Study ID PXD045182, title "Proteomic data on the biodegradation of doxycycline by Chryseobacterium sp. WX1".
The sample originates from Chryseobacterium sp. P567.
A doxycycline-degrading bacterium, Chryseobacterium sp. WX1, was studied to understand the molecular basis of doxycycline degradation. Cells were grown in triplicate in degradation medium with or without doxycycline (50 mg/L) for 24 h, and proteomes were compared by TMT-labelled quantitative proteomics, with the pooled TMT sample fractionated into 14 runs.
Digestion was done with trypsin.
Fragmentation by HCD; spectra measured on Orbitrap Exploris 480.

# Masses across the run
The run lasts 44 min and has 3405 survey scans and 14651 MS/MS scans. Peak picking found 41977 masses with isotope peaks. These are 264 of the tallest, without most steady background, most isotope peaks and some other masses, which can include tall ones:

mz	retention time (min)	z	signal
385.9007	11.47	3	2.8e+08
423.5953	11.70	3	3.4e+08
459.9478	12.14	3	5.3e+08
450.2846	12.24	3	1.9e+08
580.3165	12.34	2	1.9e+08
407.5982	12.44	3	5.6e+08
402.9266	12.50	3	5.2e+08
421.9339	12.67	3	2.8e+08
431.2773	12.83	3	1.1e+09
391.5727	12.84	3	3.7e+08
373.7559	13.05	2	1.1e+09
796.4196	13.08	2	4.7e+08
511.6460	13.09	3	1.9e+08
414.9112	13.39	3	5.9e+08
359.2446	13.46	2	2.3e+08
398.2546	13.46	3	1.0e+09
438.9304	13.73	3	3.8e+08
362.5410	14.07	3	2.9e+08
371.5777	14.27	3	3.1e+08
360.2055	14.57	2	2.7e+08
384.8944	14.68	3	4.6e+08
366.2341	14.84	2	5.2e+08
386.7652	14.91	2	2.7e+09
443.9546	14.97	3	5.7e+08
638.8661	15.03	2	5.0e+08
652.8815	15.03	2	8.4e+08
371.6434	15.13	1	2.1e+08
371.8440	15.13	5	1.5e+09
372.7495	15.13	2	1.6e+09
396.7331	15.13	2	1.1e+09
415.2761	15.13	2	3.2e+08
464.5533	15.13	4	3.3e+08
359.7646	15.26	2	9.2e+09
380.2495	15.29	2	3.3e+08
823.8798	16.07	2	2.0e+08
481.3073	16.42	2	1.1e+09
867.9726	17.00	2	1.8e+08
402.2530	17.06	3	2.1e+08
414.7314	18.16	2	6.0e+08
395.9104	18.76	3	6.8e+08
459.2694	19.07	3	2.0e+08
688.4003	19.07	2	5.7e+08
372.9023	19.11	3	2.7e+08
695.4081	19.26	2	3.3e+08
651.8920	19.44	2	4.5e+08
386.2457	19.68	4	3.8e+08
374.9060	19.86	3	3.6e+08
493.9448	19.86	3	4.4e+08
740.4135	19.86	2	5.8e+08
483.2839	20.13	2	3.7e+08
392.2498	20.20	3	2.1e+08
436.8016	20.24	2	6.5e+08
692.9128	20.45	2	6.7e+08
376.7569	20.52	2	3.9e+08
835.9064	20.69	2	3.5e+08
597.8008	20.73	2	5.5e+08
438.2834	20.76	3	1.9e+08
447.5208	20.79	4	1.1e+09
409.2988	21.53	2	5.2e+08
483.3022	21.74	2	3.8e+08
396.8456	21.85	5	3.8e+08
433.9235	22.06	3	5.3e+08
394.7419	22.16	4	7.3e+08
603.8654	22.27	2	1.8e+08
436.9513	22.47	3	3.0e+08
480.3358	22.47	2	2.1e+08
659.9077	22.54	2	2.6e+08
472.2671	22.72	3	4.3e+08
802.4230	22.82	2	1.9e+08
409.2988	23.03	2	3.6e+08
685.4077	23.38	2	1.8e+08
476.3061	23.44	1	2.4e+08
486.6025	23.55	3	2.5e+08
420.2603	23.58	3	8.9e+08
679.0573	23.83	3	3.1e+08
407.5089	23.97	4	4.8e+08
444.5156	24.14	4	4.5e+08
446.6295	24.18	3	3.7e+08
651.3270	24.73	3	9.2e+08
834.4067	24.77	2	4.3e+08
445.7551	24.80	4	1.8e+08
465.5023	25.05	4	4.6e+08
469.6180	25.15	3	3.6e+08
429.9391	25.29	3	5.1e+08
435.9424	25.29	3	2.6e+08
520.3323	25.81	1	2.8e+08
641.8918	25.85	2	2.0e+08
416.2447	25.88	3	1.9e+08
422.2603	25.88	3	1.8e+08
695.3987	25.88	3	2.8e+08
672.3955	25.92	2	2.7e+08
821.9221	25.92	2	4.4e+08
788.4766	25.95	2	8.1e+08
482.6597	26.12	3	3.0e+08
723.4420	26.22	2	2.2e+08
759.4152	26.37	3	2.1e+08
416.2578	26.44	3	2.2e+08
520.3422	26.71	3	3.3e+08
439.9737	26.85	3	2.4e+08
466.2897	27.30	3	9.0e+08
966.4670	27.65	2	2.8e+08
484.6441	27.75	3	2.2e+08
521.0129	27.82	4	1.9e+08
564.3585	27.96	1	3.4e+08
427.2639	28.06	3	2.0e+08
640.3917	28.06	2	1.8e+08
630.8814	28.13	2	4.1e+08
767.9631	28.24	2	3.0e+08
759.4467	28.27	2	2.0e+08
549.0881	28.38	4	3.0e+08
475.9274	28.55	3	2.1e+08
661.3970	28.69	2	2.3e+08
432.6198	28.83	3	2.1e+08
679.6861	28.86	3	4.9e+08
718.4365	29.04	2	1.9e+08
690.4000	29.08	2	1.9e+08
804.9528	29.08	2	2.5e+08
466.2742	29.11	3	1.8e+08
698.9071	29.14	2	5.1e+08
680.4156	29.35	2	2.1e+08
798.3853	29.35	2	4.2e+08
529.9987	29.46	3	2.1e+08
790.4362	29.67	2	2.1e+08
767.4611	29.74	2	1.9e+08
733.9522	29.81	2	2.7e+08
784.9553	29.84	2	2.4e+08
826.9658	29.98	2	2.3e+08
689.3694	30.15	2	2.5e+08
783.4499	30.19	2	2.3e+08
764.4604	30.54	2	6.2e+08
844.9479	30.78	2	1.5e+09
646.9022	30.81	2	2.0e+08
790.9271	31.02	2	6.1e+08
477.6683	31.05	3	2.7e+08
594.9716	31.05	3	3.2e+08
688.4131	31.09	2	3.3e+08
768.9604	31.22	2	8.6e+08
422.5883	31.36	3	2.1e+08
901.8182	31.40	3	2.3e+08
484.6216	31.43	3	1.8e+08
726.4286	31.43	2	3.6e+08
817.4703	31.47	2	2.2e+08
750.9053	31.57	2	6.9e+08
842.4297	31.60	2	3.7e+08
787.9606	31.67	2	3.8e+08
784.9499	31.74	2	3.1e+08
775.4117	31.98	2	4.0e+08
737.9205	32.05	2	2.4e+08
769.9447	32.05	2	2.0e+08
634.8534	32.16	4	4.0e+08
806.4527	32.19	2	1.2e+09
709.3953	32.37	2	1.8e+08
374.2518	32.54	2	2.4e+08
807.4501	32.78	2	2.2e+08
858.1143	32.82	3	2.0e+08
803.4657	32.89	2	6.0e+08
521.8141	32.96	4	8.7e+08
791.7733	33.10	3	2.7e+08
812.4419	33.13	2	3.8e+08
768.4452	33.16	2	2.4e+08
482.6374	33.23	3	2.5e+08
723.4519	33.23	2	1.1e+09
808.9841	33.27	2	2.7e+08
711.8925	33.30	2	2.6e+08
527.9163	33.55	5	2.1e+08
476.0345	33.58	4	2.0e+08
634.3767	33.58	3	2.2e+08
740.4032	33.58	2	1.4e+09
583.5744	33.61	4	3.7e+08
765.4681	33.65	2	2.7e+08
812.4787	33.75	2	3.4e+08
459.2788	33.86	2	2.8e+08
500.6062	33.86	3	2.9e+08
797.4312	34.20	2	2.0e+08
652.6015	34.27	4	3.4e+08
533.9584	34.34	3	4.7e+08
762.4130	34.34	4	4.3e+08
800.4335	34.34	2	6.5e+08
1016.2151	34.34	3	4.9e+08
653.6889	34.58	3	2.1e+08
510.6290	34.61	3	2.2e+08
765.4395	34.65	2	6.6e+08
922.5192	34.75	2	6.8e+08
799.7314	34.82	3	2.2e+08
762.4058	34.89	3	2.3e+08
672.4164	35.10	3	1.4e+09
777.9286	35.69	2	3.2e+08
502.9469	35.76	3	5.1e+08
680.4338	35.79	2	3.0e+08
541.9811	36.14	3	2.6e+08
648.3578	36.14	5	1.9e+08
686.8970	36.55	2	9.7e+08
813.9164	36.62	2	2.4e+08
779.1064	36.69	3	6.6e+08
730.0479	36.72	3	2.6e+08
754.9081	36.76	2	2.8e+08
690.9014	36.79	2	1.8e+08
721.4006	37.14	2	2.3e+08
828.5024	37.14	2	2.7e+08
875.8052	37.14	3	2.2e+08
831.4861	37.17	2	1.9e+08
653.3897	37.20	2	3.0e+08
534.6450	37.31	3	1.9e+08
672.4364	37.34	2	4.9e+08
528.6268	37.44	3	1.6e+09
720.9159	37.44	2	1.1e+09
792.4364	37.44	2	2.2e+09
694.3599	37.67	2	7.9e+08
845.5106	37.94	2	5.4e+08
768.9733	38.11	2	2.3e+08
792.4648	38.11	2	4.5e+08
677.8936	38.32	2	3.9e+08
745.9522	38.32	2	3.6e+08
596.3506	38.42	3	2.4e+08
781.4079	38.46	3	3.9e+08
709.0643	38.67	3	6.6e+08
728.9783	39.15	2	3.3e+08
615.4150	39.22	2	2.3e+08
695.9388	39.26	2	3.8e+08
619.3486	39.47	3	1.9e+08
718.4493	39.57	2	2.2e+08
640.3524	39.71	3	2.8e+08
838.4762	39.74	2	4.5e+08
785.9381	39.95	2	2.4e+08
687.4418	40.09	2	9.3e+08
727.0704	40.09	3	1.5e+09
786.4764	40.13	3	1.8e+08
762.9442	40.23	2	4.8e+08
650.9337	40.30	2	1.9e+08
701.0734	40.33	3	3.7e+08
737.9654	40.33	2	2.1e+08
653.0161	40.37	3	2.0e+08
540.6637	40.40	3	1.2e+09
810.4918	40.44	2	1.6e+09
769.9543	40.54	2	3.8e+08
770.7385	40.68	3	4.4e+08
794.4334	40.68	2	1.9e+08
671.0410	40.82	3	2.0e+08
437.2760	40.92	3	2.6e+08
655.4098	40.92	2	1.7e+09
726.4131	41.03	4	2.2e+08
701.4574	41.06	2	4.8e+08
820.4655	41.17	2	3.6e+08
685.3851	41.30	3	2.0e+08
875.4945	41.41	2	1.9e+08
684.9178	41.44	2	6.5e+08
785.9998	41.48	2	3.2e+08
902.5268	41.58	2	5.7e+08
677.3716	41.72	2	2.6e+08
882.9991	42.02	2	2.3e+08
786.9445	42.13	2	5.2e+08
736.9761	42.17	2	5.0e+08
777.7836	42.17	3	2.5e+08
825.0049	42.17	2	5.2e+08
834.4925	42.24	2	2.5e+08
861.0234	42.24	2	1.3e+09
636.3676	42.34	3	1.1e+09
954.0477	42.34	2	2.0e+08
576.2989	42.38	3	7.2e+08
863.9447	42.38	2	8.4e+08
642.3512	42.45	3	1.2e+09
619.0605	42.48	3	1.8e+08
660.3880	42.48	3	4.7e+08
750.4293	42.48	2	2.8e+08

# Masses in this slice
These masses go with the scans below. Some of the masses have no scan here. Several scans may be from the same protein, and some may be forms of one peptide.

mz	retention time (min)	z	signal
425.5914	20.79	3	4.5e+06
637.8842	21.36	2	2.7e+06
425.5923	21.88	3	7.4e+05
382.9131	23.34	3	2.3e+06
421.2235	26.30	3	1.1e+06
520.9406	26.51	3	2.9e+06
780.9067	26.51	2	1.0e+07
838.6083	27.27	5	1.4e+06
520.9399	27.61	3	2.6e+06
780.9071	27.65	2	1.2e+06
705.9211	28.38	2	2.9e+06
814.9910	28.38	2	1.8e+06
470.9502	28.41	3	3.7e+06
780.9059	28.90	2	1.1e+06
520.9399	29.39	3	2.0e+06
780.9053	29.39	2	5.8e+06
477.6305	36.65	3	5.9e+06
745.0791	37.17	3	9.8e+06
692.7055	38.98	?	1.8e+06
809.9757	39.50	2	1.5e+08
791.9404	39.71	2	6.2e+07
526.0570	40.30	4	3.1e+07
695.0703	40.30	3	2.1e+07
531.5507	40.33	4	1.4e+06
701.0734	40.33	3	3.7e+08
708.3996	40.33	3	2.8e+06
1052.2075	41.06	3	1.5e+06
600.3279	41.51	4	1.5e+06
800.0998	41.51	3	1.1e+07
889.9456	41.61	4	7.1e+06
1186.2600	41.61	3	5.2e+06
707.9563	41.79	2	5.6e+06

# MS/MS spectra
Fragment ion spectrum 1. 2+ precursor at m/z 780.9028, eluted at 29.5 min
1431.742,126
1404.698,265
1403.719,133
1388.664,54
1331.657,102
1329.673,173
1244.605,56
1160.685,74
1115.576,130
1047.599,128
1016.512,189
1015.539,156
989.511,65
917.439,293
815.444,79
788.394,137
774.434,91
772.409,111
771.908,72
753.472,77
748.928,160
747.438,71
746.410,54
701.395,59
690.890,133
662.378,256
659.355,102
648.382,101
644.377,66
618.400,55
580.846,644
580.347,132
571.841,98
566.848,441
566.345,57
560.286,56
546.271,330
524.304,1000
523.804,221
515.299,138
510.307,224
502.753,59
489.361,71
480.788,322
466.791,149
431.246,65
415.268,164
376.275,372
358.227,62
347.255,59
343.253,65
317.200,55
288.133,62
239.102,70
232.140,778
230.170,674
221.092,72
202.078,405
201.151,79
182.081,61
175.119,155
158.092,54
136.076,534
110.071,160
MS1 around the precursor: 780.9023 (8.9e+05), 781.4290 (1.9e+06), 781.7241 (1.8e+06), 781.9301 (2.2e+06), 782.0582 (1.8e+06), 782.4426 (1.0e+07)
Interpreted peaks:
158.092,y1-NH3
175.119,y1
230.170,tag ion
232.140,y2
317.200,b1
431.246,b2
546.271,b3
644.377,y6
659.355,b4
771.908,precursor-H2O^2+
772.409,precursor-H2O^2+ isotope
788.394,b5
917.439,b6
1015.539,y9
1016.512,b7
1115.576,b8
1244.605,y11
1329.673,b10
Shortlist:
1. [TMT6plex]-SNN[Deamidated]IEEVVVN[Deamidated]GR, 85%

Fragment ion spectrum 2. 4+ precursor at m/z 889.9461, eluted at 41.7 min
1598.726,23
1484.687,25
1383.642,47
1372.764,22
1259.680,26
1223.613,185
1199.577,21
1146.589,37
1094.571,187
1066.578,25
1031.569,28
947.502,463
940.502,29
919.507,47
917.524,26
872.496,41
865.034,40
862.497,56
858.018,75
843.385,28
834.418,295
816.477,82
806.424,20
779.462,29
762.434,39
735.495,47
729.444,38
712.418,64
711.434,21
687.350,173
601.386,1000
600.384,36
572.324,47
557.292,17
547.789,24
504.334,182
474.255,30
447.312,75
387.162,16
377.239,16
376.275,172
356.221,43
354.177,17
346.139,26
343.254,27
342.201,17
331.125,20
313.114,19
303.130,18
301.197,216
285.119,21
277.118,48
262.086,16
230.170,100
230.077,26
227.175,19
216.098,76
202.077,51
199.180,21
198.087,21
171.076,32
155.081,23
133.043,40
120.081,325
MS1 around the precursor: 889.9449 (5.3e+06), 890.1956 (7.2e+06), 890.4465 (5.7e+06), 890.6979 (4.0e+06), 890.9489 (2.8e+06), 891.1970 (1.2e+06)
Interpreted peaks:
120.081,imm(F)
133.043,imm(C(cam))
155.081,internal-PG
198.087,internal-TN-H2O
199.180,internal-IL-CO
216.098,internal-TN
227.175,internal-IL
230.077,internal-ND
230.170,tag ion
262.086,internal-C[Carbamidomethyl]T
277.118,internal-FE
285.119,internal-TNS-H2O
301.197,y4^2+
303.130,internal-TNS
313.114,internal-DNT-H2O
331.125,internal-DNT
342.201,internal-LLD
343.254,b1
354.177,internal-QPGA
376.275,y1
387.162,internal-NSQG
447.312,y2
504.334,y3
572.324,b3
601.386,y4
687.350,b4
712.418,y5-NH3
729.444,y5
806.424,a5
816.477,y6
834.418,b5
917.524,y7
919.507,a6
947.502,b6
1031.569,y8
1066.578,a7
1094.571,b7
1146.589,y9
1223.613,b8
1259.680,y10
1372.764,y11
1383.642,b9
1484.687,b10
1598.726,b11
Shortlist:
1. [TMT6plex]-INDDFLFEC[Carbamidomethyl]TNSQGNSILLDNTSQPGAK[TMT6plex], 99%

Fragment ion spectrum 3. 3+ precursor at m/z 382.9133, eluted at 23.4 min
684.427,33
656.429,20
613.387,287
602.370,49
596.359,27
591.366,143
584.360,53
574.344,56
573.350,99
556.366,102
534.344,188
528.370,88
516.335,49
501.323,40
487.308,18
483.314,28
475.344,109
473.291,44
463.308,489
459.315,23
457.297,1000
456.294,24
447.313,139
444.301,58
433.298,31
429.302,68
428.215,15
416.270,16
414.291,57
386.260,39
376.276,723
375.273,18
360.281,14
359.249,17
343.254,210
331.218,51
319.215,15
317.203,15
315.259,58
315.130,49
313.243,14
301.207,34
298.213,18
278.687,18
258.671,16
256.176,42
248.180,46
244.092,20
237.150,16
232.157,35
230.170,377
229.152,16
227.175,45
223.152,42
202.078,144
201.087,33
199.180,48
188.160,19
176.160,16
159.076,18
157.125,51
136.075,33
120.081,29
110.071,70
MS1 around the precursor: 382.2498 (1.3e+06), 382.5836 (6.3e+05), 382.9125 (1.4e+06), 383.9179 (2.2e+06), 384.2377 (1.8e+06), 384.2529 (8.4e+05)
Interpreted peaks:
159.076,internal-AS
223.152,y2-H2O^2+
230.170,tag ion
232.157,y2^2+
258.671,y3-H2O^2+
315.259,a1
343.254,b1
359.249,y1-NH3
376.276,y1
429.302,a2
457.297,b2
463.308,y2
516.335,y3-H2O
528.370,a3
534.344,y3
556.366,b3
573.350,y4-H2O
574.344,y4-NH3
591.366,y4
596.359,b4-NH3
613.387,b4
656.429,a5
684.427,b5
Shortlist:
1. [TMT6plex]-LNVGASK[TMT6plex], 99%

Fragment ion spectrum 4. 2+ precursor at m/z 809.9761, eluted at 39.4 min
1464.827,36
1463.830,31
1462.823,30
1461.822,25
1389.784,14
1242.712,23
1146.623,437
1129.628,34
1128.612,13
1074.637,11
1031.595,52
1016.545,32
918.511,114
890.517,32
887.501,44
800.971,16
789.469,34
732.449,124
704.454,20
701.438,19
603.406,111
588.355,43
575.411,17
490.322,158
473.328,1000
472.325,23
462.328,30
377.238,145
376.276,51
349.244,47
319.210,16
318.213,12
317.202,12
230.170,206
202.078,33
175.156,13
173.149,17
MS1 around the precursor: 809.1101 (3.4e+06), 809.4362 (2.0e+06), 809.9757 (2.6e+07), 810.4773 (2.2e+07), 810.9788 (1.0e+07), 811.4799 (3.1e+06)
Interpreted peaks:
230.170,tag ion
349.244,a1
376.276,y1
377.238,b1
462.328,a2
473.328,y2
490.322,b2
575.411,a3
588.355,y3
603.406,b3
701.438,y4
704.454,a4
732.449,b4
789.469,b5
800.971,precursor-H2O^2+
887.501,y6
890.517,a6
918.511,b6
1016.545,y7
1031.595,b7
1128.612,b8-H2O
1129.628,y8
1146.623,b8
1242.712,y9
Shortlist:
1. [TMT6plex]-FLLEGEIDPK[TMT6plex], 99%

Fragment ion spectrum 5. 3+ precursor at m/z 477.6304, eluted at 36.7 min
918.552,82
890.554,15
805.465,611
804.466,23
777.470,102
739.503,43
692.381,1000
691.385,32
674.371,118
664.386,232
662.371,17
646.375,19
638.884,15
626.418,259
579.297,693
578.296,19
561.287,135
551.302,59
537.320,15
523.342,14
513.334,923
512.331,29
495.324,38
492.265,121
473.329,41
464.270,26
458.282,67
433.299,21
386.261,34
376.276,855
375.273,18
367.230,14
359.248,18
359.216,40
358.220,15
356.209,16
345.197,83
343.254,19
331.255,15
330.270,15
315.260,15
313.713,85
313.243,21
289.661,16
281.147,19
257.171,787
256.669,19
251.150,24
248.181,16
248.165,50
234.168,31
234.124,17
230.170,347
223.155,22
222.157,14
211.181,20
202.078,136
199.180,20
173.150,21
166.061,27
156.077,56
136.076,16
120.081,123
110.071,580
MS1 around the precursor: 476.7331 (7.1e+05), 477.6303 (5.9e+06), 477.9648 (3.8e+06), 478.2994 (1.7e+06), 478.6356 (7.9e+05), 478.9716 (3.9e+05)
Interpreted peaks:
110.071,imm(H)
120.081,imm(F)
223.155,internal-IH-CO
230.170,tag ion
251.150,internal-IH
257.171,y2^2+
313.713,y3^2+
345.197,b1
359.248,y1-NH3
376.276,y1
464.270,a2
492.265,b2
495.324,y2-H2O
513.334,y2
551.302,a3
561.287,b3-H2O
579.297,b3
626.418,y3
664.386,a4
674.371,b4-H2O
692.381,b4
739.503,y4
777.470,a5
805.465,b5
890.554,a6
918.552,b6
Shortlist:
1. [TMT6plex]-DFSLLIHK[TMT6plex], 99%

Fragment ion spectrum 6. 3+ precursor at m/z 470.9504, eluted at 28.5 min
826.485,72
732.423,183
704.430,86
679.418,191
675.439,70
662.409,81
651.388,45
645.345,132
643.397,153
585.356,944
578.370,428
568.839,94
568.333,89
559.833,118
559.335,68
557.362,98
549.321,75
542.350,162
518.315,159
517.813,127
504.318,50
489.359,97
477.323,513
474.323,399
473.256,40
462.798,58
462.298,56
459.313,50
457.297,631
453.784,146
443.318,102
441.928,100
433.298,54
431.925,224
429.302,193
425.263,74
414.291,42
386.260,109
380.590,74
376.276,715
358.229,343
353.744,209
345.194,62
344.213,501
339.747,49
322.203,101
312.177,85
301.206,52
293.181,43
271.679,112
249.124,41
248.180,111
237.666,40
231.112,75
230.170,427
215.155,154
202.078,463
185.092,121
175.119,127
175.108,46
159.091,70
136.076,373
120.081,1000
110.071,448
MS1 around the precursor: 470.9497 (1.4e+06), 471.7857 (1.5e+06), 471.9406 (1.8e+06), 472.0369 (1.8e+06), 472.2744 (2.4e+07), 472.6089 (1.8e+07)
Interpreted peaks:
120.081,imm(F)
230.170,tag ion
231.112,internal-FT-H2O
249.124,internal-FT
344.213,b1
376.276,y1
429.302,a2
457.297,b2
459.313,y2-H2O
477.323,y2
557.362,a3
568.333,b3-NH3
578.370,y3
585.356,b3
679.418,y4
704.430,a4
732.423,b4
826.485,y5
Shortlist:
1. [TMT6plex]-NIQFTTTK[TMT6plex], 99%

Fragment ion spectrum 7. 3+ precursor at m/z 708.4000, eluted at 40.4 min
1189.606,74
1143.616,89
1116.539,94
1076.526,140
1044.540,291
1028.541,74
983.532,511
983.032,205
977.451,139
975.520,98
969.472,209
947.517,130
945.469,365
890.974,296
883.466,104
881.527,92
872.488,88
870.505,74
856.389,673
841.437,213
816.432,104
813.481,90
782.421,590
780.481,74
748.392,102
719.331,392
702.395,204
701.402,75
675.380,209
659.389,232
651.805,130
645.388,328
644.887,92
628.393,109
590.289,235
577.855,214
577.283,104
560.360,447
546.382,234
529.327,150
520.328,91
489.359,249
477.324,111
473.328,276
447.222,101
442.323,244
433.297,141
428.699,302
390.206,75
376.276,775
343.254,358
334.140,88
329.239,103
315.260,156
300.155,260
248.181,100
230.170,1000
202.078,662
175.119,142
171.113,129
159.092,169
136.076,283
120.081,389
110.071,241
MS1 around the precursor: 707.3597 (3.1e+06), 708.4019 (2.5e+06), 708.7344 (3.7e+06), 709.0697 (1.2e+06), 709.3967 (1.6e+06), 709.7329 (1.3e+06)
Interpreted peaks:
159.092,imm(W)
230.170,tag ion
315.260,a1
343.254,b1
376.276,y1
390.206,y5-NH3^2+
442.323,b2
473.328,y2
560.360,y3
702.395,precursor-H2O^3+
748.392,y13^2+
813.481,b5
841.437,y14^2+
883.466,y6
890.974,y15^2+
Shortlist:
1. [TMT6plex]-LVWQGIGSGISVDSPK[TMT6plex] and a sodium ion in place of a proton (+21.982 Da), position not fixed by the fragments, 90%

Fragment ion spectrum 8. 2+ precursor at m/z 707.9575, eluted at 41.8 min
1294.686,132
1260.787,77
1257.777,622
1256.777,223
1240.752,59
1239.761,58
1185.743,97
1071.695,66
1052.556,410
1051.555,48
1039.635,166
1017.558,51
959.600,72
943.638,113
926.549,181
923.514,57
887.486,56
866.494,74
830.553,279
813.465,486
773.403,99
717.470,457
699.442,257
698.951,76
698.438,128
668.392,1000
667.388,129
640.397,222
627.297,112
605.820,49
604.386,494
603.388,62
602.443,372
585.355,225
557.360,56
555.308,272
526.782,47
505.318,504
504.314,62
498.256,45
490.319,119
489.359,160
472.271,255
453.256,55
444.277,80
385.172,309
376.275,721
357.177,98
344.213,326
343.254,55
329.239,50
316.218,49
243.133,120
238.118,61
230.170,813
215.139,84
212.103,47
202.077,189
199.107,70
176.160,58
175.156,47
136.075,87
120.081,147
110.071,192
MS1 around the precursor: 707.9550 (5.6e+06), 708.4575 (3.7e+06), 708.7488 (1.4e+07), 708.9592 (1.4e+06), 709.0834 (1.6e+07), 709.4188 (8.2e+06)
Interpreted peaks:
230.170,tag ion
316.218,a1
344.213,b1
376.275,y1
444.277,a2
472.271,b2
489.359,y2
557.360,a3
585.355,b3
602.443,y3
698.438,b4
698.951,precursor-H2O^2+
699.442,precursor-NH3^2+
717.470,y4
813.465,b5
830.553,y5
926.549,b6
943.638,y6
1039.635,b7
1071.695,y7
Shortlist:
1. [TMT6plex]-NQLLDLLK[TMT6plex], 99%

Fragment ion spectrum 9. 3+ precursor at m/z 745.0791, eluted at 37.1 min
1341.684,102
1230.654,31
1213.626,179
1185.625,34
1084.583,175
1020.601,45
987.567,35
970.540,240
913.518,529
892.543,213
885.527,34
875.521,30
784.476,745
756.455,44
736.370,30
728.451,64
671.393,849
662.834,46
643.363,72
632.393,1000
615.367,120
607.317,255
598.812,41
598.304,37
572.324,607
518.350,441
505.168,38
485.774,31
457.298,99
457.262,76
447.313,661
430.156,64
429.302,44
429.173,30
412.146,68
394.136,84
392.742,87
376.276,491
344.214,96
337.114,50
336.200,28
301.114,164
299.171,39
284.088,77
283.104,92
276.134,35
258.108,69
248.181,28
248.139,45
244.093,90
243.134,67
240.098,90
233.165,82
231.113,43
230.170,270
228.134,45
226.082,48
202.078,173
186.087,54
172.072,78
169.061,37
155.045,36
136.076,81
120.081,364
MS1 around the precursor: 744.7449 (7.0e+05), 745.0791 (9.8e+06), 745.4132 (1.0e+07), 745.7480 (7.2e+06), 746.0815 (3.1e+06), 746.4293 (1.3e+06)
Interpreted peaks:
120.081,imm(F)
172.072,internal-GN
186.087,internal-NA
226.082,internal-NE-H2O
228.134,internal-IN
230.170,tag ion
240.098,internal-EQ-H2O
243.134,internal-LE
244.093,internal-NE
248.139,internal-QF-CO
258.108,internal-EQ
276.134,internal-QF
283.104,internal-EGN-H2O
299.171,internal-INA
301.114,internal-EGN
344.214,b1
376.276,y1
429.173,internal-GNEQ
429.302,a2
430.156,internal-EGNE
447.313,y2
457.298,b2
518.350,y3
572.324,b3
615.367,y4-NH3
632.393,y4
671.393,b4
728.451,y5-NH3
784.476,b5
875.521,y6-NH3
885.527,a6
892.543,y6
913.518,b6
970.540,b7
1020.601,y7
1084.583,b8
1185.625,a9
1213.626,b9
1341.684,b10
Shortlist:
1. [TMT6plex]-NIDVLEGNEQFINAAK[TMT6plex], 99%

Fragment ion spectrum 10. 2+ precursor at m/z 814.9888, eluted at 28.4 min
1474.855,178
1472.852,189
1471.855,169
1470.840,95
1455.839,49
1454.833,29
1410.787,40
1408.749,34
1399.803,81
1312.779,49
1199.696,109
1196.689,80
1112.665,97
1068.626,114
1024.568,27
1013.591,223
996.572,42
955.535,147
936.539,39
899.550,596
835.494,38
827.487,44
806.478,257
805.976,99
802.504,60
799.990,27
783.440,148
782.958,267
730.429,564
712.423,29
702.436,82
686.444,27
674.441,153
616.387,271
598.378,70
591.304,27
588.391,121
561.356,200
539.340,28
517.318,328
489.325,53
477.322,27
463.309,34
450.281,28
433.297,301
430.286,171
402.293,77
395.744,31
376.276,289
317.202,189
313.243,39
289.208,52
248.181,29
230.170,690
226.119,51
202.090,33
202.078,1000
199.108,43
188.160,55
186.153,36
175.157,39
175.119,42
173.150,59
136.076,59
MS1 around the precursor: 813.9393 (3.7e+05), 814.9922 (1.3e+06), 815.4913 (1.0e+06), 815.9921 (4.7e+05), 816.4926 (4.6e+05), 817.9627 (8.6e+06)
Interpreted peaks:
226.119,internal-PQ
230.170,tag ion
289.208,a1
317.202,b1
376.276,y1
402.293,a2
430.286,b2
433.297,y2
450.281,y6^2+
489.325,a3
517.318,b3
561.356,y3
588.391,a4
598.378,b4-H2O
616.387,b4
674.441,y4
702.436,a5
712.423,b5-H2O
730.429,b5
802.504,y5
806.478,precursor-NH3^2+
827.487,b6
899.550,y6
955.535,b7
996.572,y7-NH3
1013.591,y7
1068.626,b8
1112.665,y8
1196.689,b9
1199.696,y9
1312.779,y10
Shortlist:
1. [TMT6plex]-SLSVNPQLQGK[TMT6plex], 99%

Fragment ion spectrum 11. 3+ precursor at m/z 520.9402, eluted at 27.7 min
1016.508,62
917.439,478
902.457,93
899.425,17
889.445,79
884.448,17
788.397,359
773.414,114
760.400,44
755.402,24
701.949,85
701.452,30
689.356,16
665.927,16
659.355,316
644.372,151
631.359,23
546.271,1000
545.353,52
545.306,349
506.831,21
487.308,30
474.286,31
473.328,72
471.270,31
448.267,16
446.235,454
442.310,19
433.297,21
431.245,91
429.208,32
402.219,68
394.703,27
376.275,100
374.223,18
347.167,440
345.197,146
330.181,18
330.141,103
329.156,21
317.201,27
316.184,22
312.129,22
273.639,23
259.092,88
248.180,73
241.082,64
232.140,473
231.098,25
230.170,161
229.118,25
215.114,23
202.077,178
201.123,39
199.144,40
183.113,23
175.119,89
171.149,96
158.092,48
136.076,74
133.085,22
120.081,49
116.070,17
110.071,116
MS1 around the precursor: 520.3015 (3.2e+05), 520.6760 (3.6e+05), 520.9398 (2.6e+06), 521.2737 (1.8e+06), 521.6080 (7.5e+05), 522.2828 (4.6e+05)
Same neutral mass as scan 1, at another charge, but 2 min earlier. Shared peaks include that scan's b3, b4, b5, b6, b7, y1, y2 and y6.
Interpreted peaks:
158.092,y1-NH3
171.149,internal-VV-CO
175.119,y1
199.144,internal-VV
201.123,internal-N[Deamidated]I-CO
215.114,y2-NH3
229.118,internal-N[Deamidated]I
230.170,tag ion
231.098,internal-EE-CO
232.140,y2
241.082,internal-EE-H2O
259.092,internal-EE
317.201,b1
329.156,y3-H2O
330.141,y3-NH3
347.167,y3
429.208,y4-NH3
431.245,b2
446.235,y4
545.306,y5
546.271,b3
631.359,a4
644.372,y6
659.355,b4
755.402,y7-H2O
760.400,a5
773.414,y7
788.397,b5
884.448,y8-H2O
889.445,a6
899.425,b6-H2O
902.457,y8
917.439,b6
1016.508,b7
Shortlist:
1. [TMT6plex]-SNN[Deamidated]IEEVVVN[Deamidated]GR, 95%

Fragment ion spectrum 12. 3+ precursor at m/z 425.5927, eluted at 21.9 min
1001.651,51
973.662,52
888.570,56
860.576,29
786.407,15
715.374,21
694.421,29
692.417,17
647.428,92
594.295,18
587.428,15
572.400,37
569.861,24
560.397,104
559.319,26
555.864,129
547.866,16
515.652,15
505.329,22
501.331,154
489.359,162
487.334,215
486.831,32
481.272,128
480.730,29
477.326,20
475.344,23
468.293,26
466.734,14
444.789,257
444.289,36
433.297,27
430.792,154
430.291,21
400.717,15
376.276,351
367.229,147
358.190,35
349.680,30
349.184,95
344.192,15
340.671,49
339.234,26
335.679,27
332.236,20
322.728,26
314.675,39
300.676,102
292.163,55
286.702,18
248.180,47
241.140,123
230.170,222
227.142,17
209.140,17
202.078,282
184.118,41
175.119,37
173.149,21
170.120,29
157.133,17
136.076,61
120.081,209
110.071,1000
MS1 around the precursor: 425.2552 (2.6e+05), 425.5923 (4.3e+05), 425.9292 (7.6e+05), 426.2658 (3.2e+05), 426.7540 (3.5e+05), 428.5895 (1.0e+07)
Interpreted peaks:
110.071,imm(H)
120.081,imm(F)
184.118,b1^2+
230.170,tag ion
241.140,b2^2+
314.675,b3^2+
339.234,a1
349.184,b4-H2O^2+
349.680,b4-NH3^2+
358.190,b4^2+
367.229,b1
376.276,y1
481.272,b2
489.359,y2
560.397,y3
647.428,y4
715.374,b4
786.407,b5
Shortlist:
1. [TMT6plex]-HNFSALK[TMT6plex], 99%

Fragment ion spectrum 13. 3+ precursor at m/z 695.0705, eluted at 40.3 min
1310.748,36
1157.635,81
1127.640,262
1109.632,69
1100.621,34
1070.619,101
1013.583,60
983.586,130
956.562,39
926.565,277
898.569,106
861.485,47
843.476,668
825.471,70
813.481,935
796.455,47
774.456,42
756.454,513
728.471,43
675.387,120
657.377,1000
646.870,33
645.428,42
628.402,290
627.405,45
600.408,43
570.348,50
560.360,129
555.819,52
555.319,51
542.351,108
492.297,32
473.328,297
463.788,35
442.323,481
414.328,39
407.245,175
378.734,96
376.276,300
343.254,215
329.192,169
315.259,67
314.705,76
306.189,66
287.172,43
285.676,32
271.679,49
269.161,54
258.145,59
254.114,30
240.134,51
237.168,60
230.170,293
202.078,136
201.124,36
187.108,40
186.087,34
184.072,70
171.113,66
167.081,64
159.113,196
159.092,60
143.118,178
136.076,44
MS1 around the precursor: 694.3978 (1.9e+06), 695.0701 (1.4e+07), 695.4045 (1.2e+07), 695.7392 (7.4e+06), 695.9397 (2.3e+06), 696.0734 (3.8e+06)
Interpreted peaks: -
Shortlist: unknown

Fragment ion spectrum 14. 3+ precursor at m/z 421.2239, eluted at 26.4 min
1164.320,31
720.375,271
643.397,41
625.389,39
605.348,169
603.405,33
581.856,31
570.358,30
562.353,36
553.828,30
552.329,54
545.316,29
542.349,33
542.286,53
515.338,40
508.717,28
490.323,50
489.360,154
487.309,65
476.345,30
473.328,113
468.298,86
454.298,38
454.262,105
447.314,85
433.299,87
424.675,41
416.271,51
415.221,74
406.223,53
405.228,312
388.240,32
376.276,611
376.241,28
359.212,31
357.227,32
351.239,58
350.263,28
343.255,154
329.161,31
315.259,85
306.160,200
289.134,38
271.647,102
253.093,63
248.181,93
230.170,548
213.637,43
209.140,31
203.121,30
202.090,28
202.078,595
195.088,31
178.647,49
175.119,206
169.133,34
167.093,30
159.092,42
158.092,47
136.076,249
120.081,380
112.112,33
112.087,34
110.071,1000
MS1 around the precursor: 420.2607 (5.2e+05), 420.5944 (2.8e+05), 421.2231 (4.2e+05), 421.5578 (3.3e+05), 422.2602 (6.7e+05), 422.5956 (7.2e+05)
Interpreted peaks:
110.071,imm(H)
112.087,imm(R-NH3)
120.081,imm(F)
158.092,y1-NH3
175.119,y1
230.170,tag ion
253.093,internal-DH
271.647,y4^2+
289.134,y2-NH3
306.160,y2
315.259,a1
329.161,y5^2+
343.255,b1
405.228,y3
415.221,precursor-H2O^3+
490.323,b2
542.286,y4
605.348,b3
720.375,b4
Shortlist:
1. [TMT6plex]-IFDDHVMR, 99%

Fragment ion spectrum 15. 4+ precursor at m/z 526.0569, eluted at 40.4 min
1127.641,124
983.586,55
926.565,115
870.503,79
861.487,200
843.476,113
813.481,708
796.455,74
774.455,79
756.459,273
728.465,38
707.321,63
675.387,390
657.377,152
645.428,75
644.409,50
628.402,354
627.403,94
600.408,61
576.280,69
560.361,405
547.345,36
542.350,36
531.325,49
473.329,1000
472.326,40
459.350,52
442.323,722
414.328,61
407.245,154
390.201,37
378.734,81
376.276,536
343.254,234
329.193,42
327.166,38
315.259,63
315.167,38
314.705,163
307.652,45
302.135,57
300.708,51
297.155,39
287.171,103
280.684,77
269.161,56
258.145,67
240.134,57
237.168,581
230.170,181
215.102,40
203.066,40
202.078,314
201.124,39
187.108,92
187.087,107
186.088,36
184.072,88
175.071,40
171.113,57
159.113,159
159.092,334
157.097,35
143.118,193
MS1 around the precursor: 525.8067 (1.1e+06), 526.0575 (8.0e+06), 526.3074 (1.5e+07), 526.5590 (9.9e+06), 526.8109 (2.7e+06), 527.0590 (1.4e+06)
Compared with scan 7, this peptide measures about 21.98 Da lighter. Shared peaks include scan 7's b1, b2, b5, y1, y2 and y3. Shifted by that mass: that scan's y6 to 861.487.
Interpreted peaks:
143.118,internal-GI-CO
159.092,imm(W)
159.113,internal-SV-CO
171.113,internal-GI
175.071,internal-DS-CO
186.088,internal-QG
187.108,internal-SV
201.124,internal-IS
203.066,internal-DS
215.102,internal-VD
230.170,tag ion
237.168,y2^2+
240.134,internal-IGS-H2O
258.145,internal-IGS
280.684,y3^2+
302.135,internal-SVD
315.167,internal-GIGS
315.259,a1
329.193,y4-H2O^2+
343.254,b1
376.276,y1
414.328,a2
442.323,b2
473.329,y2
542.350,y3-H2O
560.361,y3
600.408,a3
628.402,b3
657.377,y4-H2O
675.387,y4
728.465,a4
756.459,b4
774.455,y5
796.455,b5-NH3
813.481,b5
843.476,y6-H2O
861.487,y6
926.565,b6
983.586,b7
1127.641,b9
Shortlist:
1. [TMT6plex]-LVWQGIGSGISVDSPK[TMT6plex], 99%

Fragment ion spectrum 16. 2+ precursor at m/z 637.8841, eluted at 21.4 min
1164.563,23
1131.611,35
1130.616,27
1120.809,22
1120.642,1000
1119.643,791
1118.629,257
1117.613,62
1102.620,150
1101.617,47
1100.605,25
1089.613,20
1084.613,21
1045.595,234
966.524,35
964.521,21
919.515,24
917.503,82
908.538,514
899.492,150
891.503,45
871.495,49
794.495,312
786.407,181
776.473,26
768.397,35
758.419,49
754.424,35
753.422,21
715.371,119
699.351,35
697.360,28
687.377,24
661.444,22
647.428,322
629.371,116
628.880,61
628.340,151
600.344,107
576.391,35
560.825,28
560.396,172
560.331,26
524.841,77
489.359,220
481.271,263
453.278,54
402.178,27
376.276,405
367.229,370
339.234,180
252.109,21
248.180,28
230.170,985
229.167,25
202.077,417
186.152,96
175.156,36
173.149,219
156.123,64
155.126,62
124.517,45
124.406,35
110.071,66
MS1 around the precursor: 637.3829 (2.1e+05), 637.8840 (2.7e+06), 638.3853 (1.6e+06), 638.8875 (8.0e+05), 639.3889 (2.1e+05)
Same neutral mass as scan 12, in a different charge state. Recurring here: scan 12's b1, b2, b4, b5, y1, y2, y3 and y4.
Interpreted peaks:
110.071,imm(H)
230.170,tag ion
339.234,a1
367.229,b1
376.276,y1
453.278,a2
481.271,b2
489.359,y2
560.396,y3
600.344,a3
628.340,b3
628.880,precursor-H2O^2+
629.371,precursor-NH3^2+
647.428,y4
687.377,a4
697.360,b4-H2O
715.371,b4
768.397,b5-H2O
786.407,b5
794.495,y5
871.495,a6
899.492,b6
908.538,y6
Shortlist:
1. [TMT6plex]-HNFSALK[TMT6plex], 99%

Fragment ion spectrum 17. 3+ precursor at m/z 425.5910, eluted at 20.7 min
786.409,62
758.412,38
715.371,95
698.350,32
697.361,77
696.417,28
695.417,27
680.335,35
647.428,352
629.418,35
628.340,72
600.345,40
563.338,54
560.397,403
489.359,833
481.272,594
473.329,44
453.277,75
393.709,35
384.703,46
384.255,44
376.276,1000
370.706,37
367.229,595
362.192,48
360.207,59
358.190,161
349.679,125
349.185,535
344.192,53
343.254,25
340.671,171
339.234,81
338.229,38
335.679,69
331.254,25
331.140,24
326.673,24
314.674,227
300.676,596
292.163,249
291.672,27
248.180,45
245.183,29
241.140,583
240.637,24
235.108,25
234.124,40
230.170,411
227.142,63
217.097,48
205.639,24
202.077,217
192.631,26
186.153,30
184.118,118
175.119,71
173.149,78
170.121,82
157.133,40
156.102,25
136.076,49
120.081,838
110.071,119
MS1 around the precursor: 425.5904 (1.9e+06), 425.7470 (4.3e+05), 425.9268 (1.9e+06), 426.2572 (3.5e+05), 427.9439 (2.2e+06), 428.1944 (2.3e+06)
Same neutral mass as scan 16, in a different charge state. Recurring here: that scan's b2, b3, b4, b5, y1, y2, y3 and y4.
Interpreted peaks:
110.071,imm(H)
120.081,imm(F)
184.118,b1^2+
217.097,internal-FS-H2O
230.170,tag ion
235.108,internal-FS
241.140,b2^2+
245.183,y2^2+
314.674,b3^2+
339.234,a1
349.185,b4-H2O^2+
349.679,b4-NH3^2+
358.190,b4^2+
367.229,b1
376.276,y1
384.703,b5-H2O^2+
393.709,b5^2+
453.277,a2
481.272,b2
489.359,y2
560.397,y3
600.345,a3
628.340,b3
629.418,y4-H2O
647.428,y4
697.361,b4-H2O
698.350,b4-NH3
715.371,b4
758.412,a5
786.409,b5
Shortlist:
1. [TMT6plex]-HNFSALK[TMT6plex], 98%

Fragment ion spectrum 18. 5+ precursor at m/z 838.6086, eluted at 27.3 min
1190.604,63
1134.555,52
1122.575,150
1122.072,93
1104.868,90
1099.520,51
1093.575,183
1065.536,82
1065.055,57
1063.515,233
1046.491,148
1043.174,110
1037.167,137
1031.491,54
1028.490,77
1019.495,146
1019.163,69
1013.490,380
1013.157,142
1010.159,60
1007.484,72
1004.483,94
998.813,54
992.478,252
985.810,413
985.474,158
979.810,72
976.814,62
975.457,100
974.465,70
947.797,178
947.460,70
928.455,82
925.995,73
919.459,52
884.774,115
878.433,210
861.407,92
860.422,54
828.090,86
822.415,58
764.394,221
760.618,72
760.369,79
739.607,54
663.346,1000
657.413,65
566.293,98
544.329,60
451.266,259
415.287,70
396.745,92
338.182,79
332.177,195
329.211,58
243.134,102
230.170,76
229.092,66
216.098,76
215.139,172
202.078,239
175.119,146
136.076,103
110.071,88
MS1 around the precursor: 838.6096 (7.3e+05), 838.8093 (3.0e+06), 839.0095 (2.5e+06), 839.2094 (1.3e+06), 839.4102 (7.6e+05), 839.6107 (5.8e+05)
Interpreted peaks:
110.071,imm(H)
136.076,imm(Y)
175.119,y1
215.139,a2
216.098,internal-NT
229.092,internal-NN
230.170,tag ion
243.134,b2
329.211,b4^2+
332.177,y5^2+
338.182,y2
415.287,internal-GK[TMT6plex]
451.266,y3
544.329,internal-EGK[TMT6plex]
566.293,y4
657.413,b4
663.346,y5
764.394,y6
860.422,y7-H2O
861.407,y7-NH3
878.433,y7
884.774,b20^3+
925.995,b13^2+
928.455,b21^3+
947.460,b22^3+
947.797,b22^3+ isotope
974.465,y8-H2O
975.457,y8-NH3
985.474,b23^3+
985.810,b23^3+ isotope
992.478,y8
1019.163,b24^3+
1019.495,b24^3+ isotope
1046.491,y9-NH3
1063.515,y9
1065.055,b15^2+
1093.575,b8
1122.072,b16^2+
1122.575,b16^2+ isotope
1134.555,y10
1190.604,b17^2+
Shortlist:
1. LEGK[TMT6plex]YGTDSPSK[TMT6plex]EFMNHTGNMGNTAANNTPDLYR, 99%

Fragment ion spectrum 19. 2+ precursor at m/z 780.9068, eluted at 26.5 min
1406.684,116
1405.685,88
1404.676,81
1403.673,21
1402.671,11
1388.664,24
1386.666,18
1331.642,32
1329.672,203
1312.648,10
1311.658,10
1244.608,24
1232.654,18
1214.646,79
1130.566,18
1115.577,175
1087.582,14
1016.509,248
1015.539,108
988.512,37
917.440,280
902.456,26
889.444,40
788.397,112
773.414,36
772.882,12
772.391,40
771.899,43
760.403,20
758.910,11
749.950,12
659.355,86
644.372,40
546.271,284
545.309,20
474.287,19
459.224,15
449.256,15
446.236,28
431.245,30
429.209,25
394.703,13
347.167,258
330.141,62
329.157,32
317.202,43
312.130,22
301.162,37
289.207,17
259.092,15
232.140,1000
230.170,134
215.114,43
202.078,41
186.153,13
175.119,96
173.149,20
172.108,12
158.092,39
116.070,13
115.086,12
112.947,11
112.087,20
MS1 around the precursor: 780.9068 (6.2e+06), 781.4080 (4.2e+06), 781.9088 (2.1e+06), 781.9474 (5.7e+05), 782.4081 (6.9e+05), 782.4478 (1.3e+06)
Same neutral mass as scan 11, in a different charge state. The peaks in common include that scan's y1, y2, y3, y4, y5, y6, y7 and y8.
Interpreted peaks:
112.087,imm(R-NH3)
158.092,y1-NH3
175.119,y1
215.114,y2-NH3
230.170,tag ion
232.140,y2
259.092,internal-EE
289.207,a1
317.202,b1
329.157,y3-H2O
330.141,y3-NH3
347.167,y3
429.209,y4-NH3
431.245,b2
446.236,y4
545.309,y5
546.271,b3
644.372,y6
659.355,b4
760.403,a5
771.899,precursor-H2O^2+
772.391,precursor-NH3^2+
773.414,y7
788.397,b5
889.444,a6
902.456,y8
917.440,b6
988.512,a7
1015.539,y9
1016.509,b7
1087.582,a8
1115.577,b8
1130.566,y10
1214.646,b9
1244.608,y11
1311.658,b10-H2O
1312.648,b10-NH3
1329.672,b10
Shortlist:
1. [TMT6plex]-SNN[Deamidated]IEEVVVN[Deamidated]GR, 99%

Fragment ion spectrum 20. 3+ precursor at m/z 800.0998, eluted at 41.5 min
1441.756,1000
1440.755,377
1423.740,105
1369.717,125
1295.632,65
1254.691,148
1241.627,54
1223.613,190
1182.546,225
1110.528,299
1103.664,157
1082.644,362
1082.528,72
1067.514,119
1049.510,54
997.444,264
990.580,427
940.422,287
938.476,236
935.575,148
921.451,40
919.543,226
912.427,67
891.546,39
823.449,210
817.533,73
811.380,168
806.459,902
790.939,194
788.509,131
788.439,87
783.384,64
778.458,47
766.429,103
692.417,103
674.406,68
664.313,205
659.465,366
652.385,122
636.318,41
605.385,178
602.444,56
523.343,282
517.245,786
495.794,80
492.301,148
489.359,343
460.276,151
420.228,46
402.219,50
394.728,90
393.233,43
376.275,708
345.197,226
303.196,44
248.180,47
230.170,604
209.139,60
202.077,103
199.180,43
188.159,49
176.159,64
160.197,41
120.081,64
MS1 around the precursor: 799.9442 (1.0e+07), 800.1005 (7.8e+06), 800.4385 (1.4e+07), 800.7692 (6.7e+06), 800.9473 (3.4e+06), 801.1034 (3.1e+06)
Interpreted peaks:
120.081,imm(F)
230.170,tag ion
376.275,y1
393.233,b1
492.301,b2
523.343,y2
605.385,b3
652.385,y3
674.406,b4-H2O
692.417,b4
766.429,y4
806.459,b5
823.449,y5
891.546,a6
919.543,b6
921.451,y6-NH3
938.476,y6
990.580,b7
1049.510,y7-H2O
1067.514,y7
1103.664,b8
1182.546,y8
1295.632,y9
Shortlist:
1. [TMT6plex]-YVISNIALIDEN[Deamidated]GNEFK[TMT6plex], 98%

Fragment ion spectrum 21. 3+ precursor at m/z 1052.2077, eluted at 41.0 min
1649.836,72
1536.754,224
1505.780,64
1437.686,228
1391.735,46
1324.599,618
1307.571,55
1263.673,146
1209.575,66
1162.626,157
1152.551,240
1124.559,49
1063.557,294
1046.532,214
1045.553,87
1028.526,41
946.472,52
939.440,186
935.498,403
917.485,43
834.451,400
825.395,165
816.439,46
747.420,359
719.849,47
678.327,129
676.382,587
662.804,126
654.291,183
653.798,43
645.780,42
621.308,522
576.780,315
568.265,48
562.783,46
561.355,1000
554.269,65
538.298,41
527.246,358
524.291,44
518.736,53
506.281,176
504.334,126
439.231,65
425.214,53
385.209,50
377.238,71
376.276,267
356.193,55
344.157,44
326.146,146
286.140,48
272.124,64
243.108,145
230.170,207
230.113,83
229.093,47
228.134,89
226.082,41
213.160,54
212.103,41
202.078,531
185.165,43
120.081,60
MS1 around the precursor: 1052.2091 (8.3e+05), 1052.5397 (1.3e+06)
Interpreted peaks:
120.081,imm(F)
185.165,internal-IV-CO
212.103,internal-QT-H2O
213.160,internal-IV
228.134,internal-LN
229.093,internal-NN
230.113,internal-QT
230.170,tag ion
243.108,internal-NQ
272.124,internal-VGD
286.140,internal-GDI
326.146,internal-NQT-H2O
344.157,internal-NQT
356.193,internal-LNQ
376.276,y1
377.238,b1
385.209,internal-VGDI
504.334,y2
506.281,b2
561.355,y3
621.308,b3
676.382,y4
678.327,b4
747.420,y5
816.439,y6-H2O
825.395,b5
834.451,y6
917.485,y7-H2O
935.498,y7
939.440,b6
1045.553,y8-H2O
1046.532,precursor-NH3^3+
1063.557,y8
1124.559,a8
1152.551,b8
1162.626,y9
1209.575,b9
1263.673,y10
1307.571,b10-NH3
1324.599,b10
1391.735,y11
1437.686,b11
1505.780,y12
1536.754,b12
1649.836,b13
Shortlist:
1. [TMT6plex]-FEN[Deamidated]GFNNVGDIVLNQTVQTSAN[Deamidated]GQK[TMT6plex], 99%

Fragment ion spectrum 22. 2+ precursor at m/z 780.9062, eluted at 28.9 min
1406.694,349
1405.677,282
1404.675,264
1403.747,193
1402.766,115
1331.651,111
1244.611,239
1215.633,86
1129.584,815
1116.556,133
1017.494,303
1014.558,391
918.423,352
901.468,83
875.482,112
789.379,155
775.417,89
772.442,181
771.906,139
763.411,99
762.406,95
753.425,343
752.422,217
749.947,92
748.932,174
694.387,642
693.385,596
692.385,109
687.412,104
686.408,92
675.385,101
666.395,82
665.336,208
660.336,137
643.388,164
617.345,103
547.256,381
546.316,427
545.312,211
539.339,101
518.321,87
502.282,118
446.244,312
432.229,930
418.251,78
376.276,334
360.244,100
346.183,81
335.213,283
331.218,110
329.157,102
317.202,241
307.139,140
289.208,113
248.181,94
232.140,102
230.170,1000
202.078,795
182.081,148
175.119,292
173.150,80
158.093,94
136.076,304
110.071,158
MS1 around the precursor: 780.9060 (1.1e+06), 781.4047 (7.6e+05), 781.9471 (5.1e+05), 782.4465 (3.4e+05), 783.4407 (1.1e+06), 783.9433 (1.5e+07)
Same neutral mass as scan 11, at another charge. A modification may sit on another residue here, which would move the fragments between the two sites. Recurring here: scan 11's b1, y1 and y2.
Interpreted peaks:
158.093,y1-NH3
175.119,y1
230.170,tag ion
232.140,y2
289.208,a1
317.202,b1
329.157,y3-NH3
346.183,y3
432.229,b2
547.256,b3
643.388,y6
660.336,b4
771.906,precursor-H2O^2+
789.379,b5
901.468,y8
918.423,b6
1014.558,y9
1017.494,b7
1116.556,b8
1129.584,y10
1215.633,b9
1244.611,y11
Shortlist:
1. [TMT6plex]-SN[Deamidated]N[Deamidated]IEEVVVNGR, 99%

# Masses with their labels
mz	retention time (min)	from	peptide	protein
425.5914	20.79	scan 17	[TMT6plex]-HNFSALK[TMT6plex]	Copper-binding protein MbnP-like domain-containing protein (A0A411DNM6)
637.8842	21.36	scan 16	[TMT6plex]-HNFSALK[TMT6plex]	Copper-binding protein MbnP-like domain-containing protein (A0A411DNM6)
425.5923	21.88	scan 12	[TMT6plex]-HNFSALK[TMT6plex]	Copper-binding protein MbnP-like domain-containing protein (A0A411DNM6)
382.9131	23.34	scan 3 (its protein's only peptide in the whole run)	[TMT6plex]-LNVGASK[TMT6plex]	Uncharacterized protein (A0A1Z3W814) (rests on one peptide)
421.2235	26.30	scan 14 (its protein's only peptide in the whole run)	[TMT6plex]-IFDDHVMR	Na+/H+ antiporter (A0AAD1DUT0) (rests on one peptide)
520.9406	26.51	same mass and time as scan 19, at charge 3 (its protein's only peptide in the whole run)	[TMT6plex]-SNN[Deamidated]IEEVVVN[Deamidated]GR	TonB-dependent siderophore receptor (A0AAD0YV23) (rests on one peptide)
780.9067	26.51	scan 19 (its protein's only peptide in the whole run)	[TMT6plex]-SNN[Deamidated]IEEVVVN[Deamidated]GR	TonB-dependent siderophore receptor (A0AAD0YV23) (rests on one peptide)
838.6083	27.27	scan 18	LEGK[TMT6plex]YGTDSPSK[TMT6plex]EFMNHTGNMGNTAANNTPDLYR	Copper-binding protein MbnP-like domain-containing protein (A0A411DNM6)
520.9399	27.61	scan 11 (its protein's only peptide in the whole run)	[TMT6plex]-SNN[Deamidated]IEEVVVN[Deamidated]GR	TonB-dependent siderophore receptor (A0AAD0YV23) (rests on one peptide)
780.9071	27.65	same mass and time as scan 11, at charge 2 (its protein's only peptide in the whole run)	[TMT6plex]-SNN[Deamidated]IEEVVVN[Deamidated]GR	TonB-dependent siderophore receptor (A0AAD0YV23) (rests on one peptide)
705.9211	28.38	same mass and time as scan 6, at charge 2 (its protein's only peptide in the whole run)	[TMT6plex]-NIQFTTTK[TMT6plex]	Outer membrane protein beta-barrel domain-containing protein (A0A411DJK1) (rests on one peptide)
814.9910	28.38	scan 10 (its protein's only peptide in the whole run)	[TMT6plex]-SLSVNPQLQGK[TMT6plex]	GNAT family N-acetyltransferase (A0AAJ1VNE4) (rests on one peptide)
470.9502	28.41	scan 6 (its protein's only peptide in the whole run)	[TMT6plex]-NIQFTTTK[TMT6plex]	Outer membrane protein beta-barrel domain-containing protein (A0A411DJK1) (rests on one peptide)
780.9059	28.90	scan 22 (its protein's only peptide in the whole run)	[TMT6plex]-SN[Deamidated]N[Deamidated]IEEVVVNGR	TonB-dependent siderophore receptor (A0AAD0YV23) (rests on one peptide)
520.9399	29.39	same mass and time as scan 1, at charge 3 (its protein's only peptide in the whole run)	[TMT6plex]-SNN[Deamidated]IEEVVVN[Deamidated]GR	TonB-dependent siderophore receptor (A0AAD0YV23) (rests on one peptide)
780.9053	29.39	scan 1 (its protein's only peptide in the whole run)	[TMT6plex]-SNN[Deamidated]IEEVVVN[Deamidated]GR	TonB-dependent siderophore receptor (A0AAD0YV23) (rests on one peptide)
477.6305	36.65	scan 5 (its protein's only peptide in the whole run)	[TMT6plex]-DFSLLIHK[TMT6plex]	DUF47 domain-containing protein (A0A1Z3VXT4) (rests on one peptide)
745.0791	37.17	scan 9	[TMT6plex]-NIDVLEGNEQFINAAK[TMT6plex]	Trypsin (P00761) of Sus scrofa, a contaminant
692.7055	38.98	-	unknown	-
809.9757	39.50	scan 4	[TMT6plex]-FLLEGEIDPK[TMT6plex]	OsmC family peroxiredoxin (A0A411DNA5)
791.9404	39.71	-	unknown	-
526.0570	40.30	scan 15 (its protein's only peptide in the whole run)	[TMT6plex]-LVWQGIGSGISVDSPK[TMT6plex]	DUF4136 domain-containing protein (A0A1Z3W945) (rests on one peptide)
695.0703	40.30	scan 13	unknown	-
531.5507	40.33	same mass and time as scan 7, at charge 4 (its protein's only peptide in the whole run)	[TMT6plex]-LVWQGIGSGISVDSPK[TMT6plex] and a sodium ion in place of a proton (+21.982 Da), position not fixed by the fragments	DUF4136 domain-containing protein (A0A1Z3W945) (rests on one peptide)
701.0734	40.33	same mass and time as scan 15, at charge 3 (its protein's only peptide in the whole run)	[TMT6plex]-LVWQGIGSGISVDSPK[TMT6plex]	DUF4136 domain-containing protein (A0A1Z3W945) (rests on one peptide)
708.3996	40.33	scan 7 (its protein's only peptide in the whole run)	[TMT6plex]-LVWQGIGSGISVDSPK[TMT6plex] and a sodium ion in place of a proton (+21.982 Da), position not fixed by the fragments	DUF4136 domain-containing protein (A0A1Z3W945) (rests on one peptide)
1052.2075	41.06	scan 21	[TMT6plex]-FEN[Deamidated]GFNNVGDIVLNQTVQTSAN[Deamidated]GQK[TMT6plex]	Copper-binding protein MbnP-like domain-containing protein (A0A411DNM6)
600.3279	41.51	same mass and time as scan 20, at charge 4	[TMT6plex]-YVISNIALIDEN[Deamidated]GNEFK[TMT6plex]	Copper-binding protein MbnP-like domain-containing protein (A0A411DNM6)
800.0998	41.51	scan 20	[TMT6plex]-YVISNIALIDEN[Deamidated]GNEFK[TMT6plex]	Copper-binding protein MbnP-like domain-containing protein (A0A411DNM6)
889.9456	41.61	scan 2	[TMT6plex]-INDDFLFEC[Carbamidomethyl]TNSQGNSILLDNTSQPGAK[TMT6plex]	a variant or close relative of OsmC family peroxiredoxin (A0A411DNA5)
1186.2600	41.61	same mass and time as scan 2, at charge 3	[TMT6plex]-INDDFLFEC[Carbamidomethyl]TNSQGNSILLDNTSQPGAK[TMT6plex]	a variant or close relative of OsmC family peroxiredoxin (A0A411DNA5)
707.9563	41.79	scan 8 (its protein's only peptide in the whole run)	[TMT6plex]-NQLLDLLK[TMT6plex]	paaJ (rests on one peptide)

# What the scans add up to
- Scans 2 and 4: 2 peptides of OsmC family peroxiredoxin (EU348_11915, A0A411DNA5, Chryseobacterium indologenes) or of its close relatives.
- Scans 12, 16, 17, 18, 20 and 21: 4 peptides of Copper-binding protein MbnP-like domain-containing protein (EU348_12590, A0A411DNM6, Chryseobacterium indologenes). These scans cover residues 43-91 and 172-205 of its 276 residues.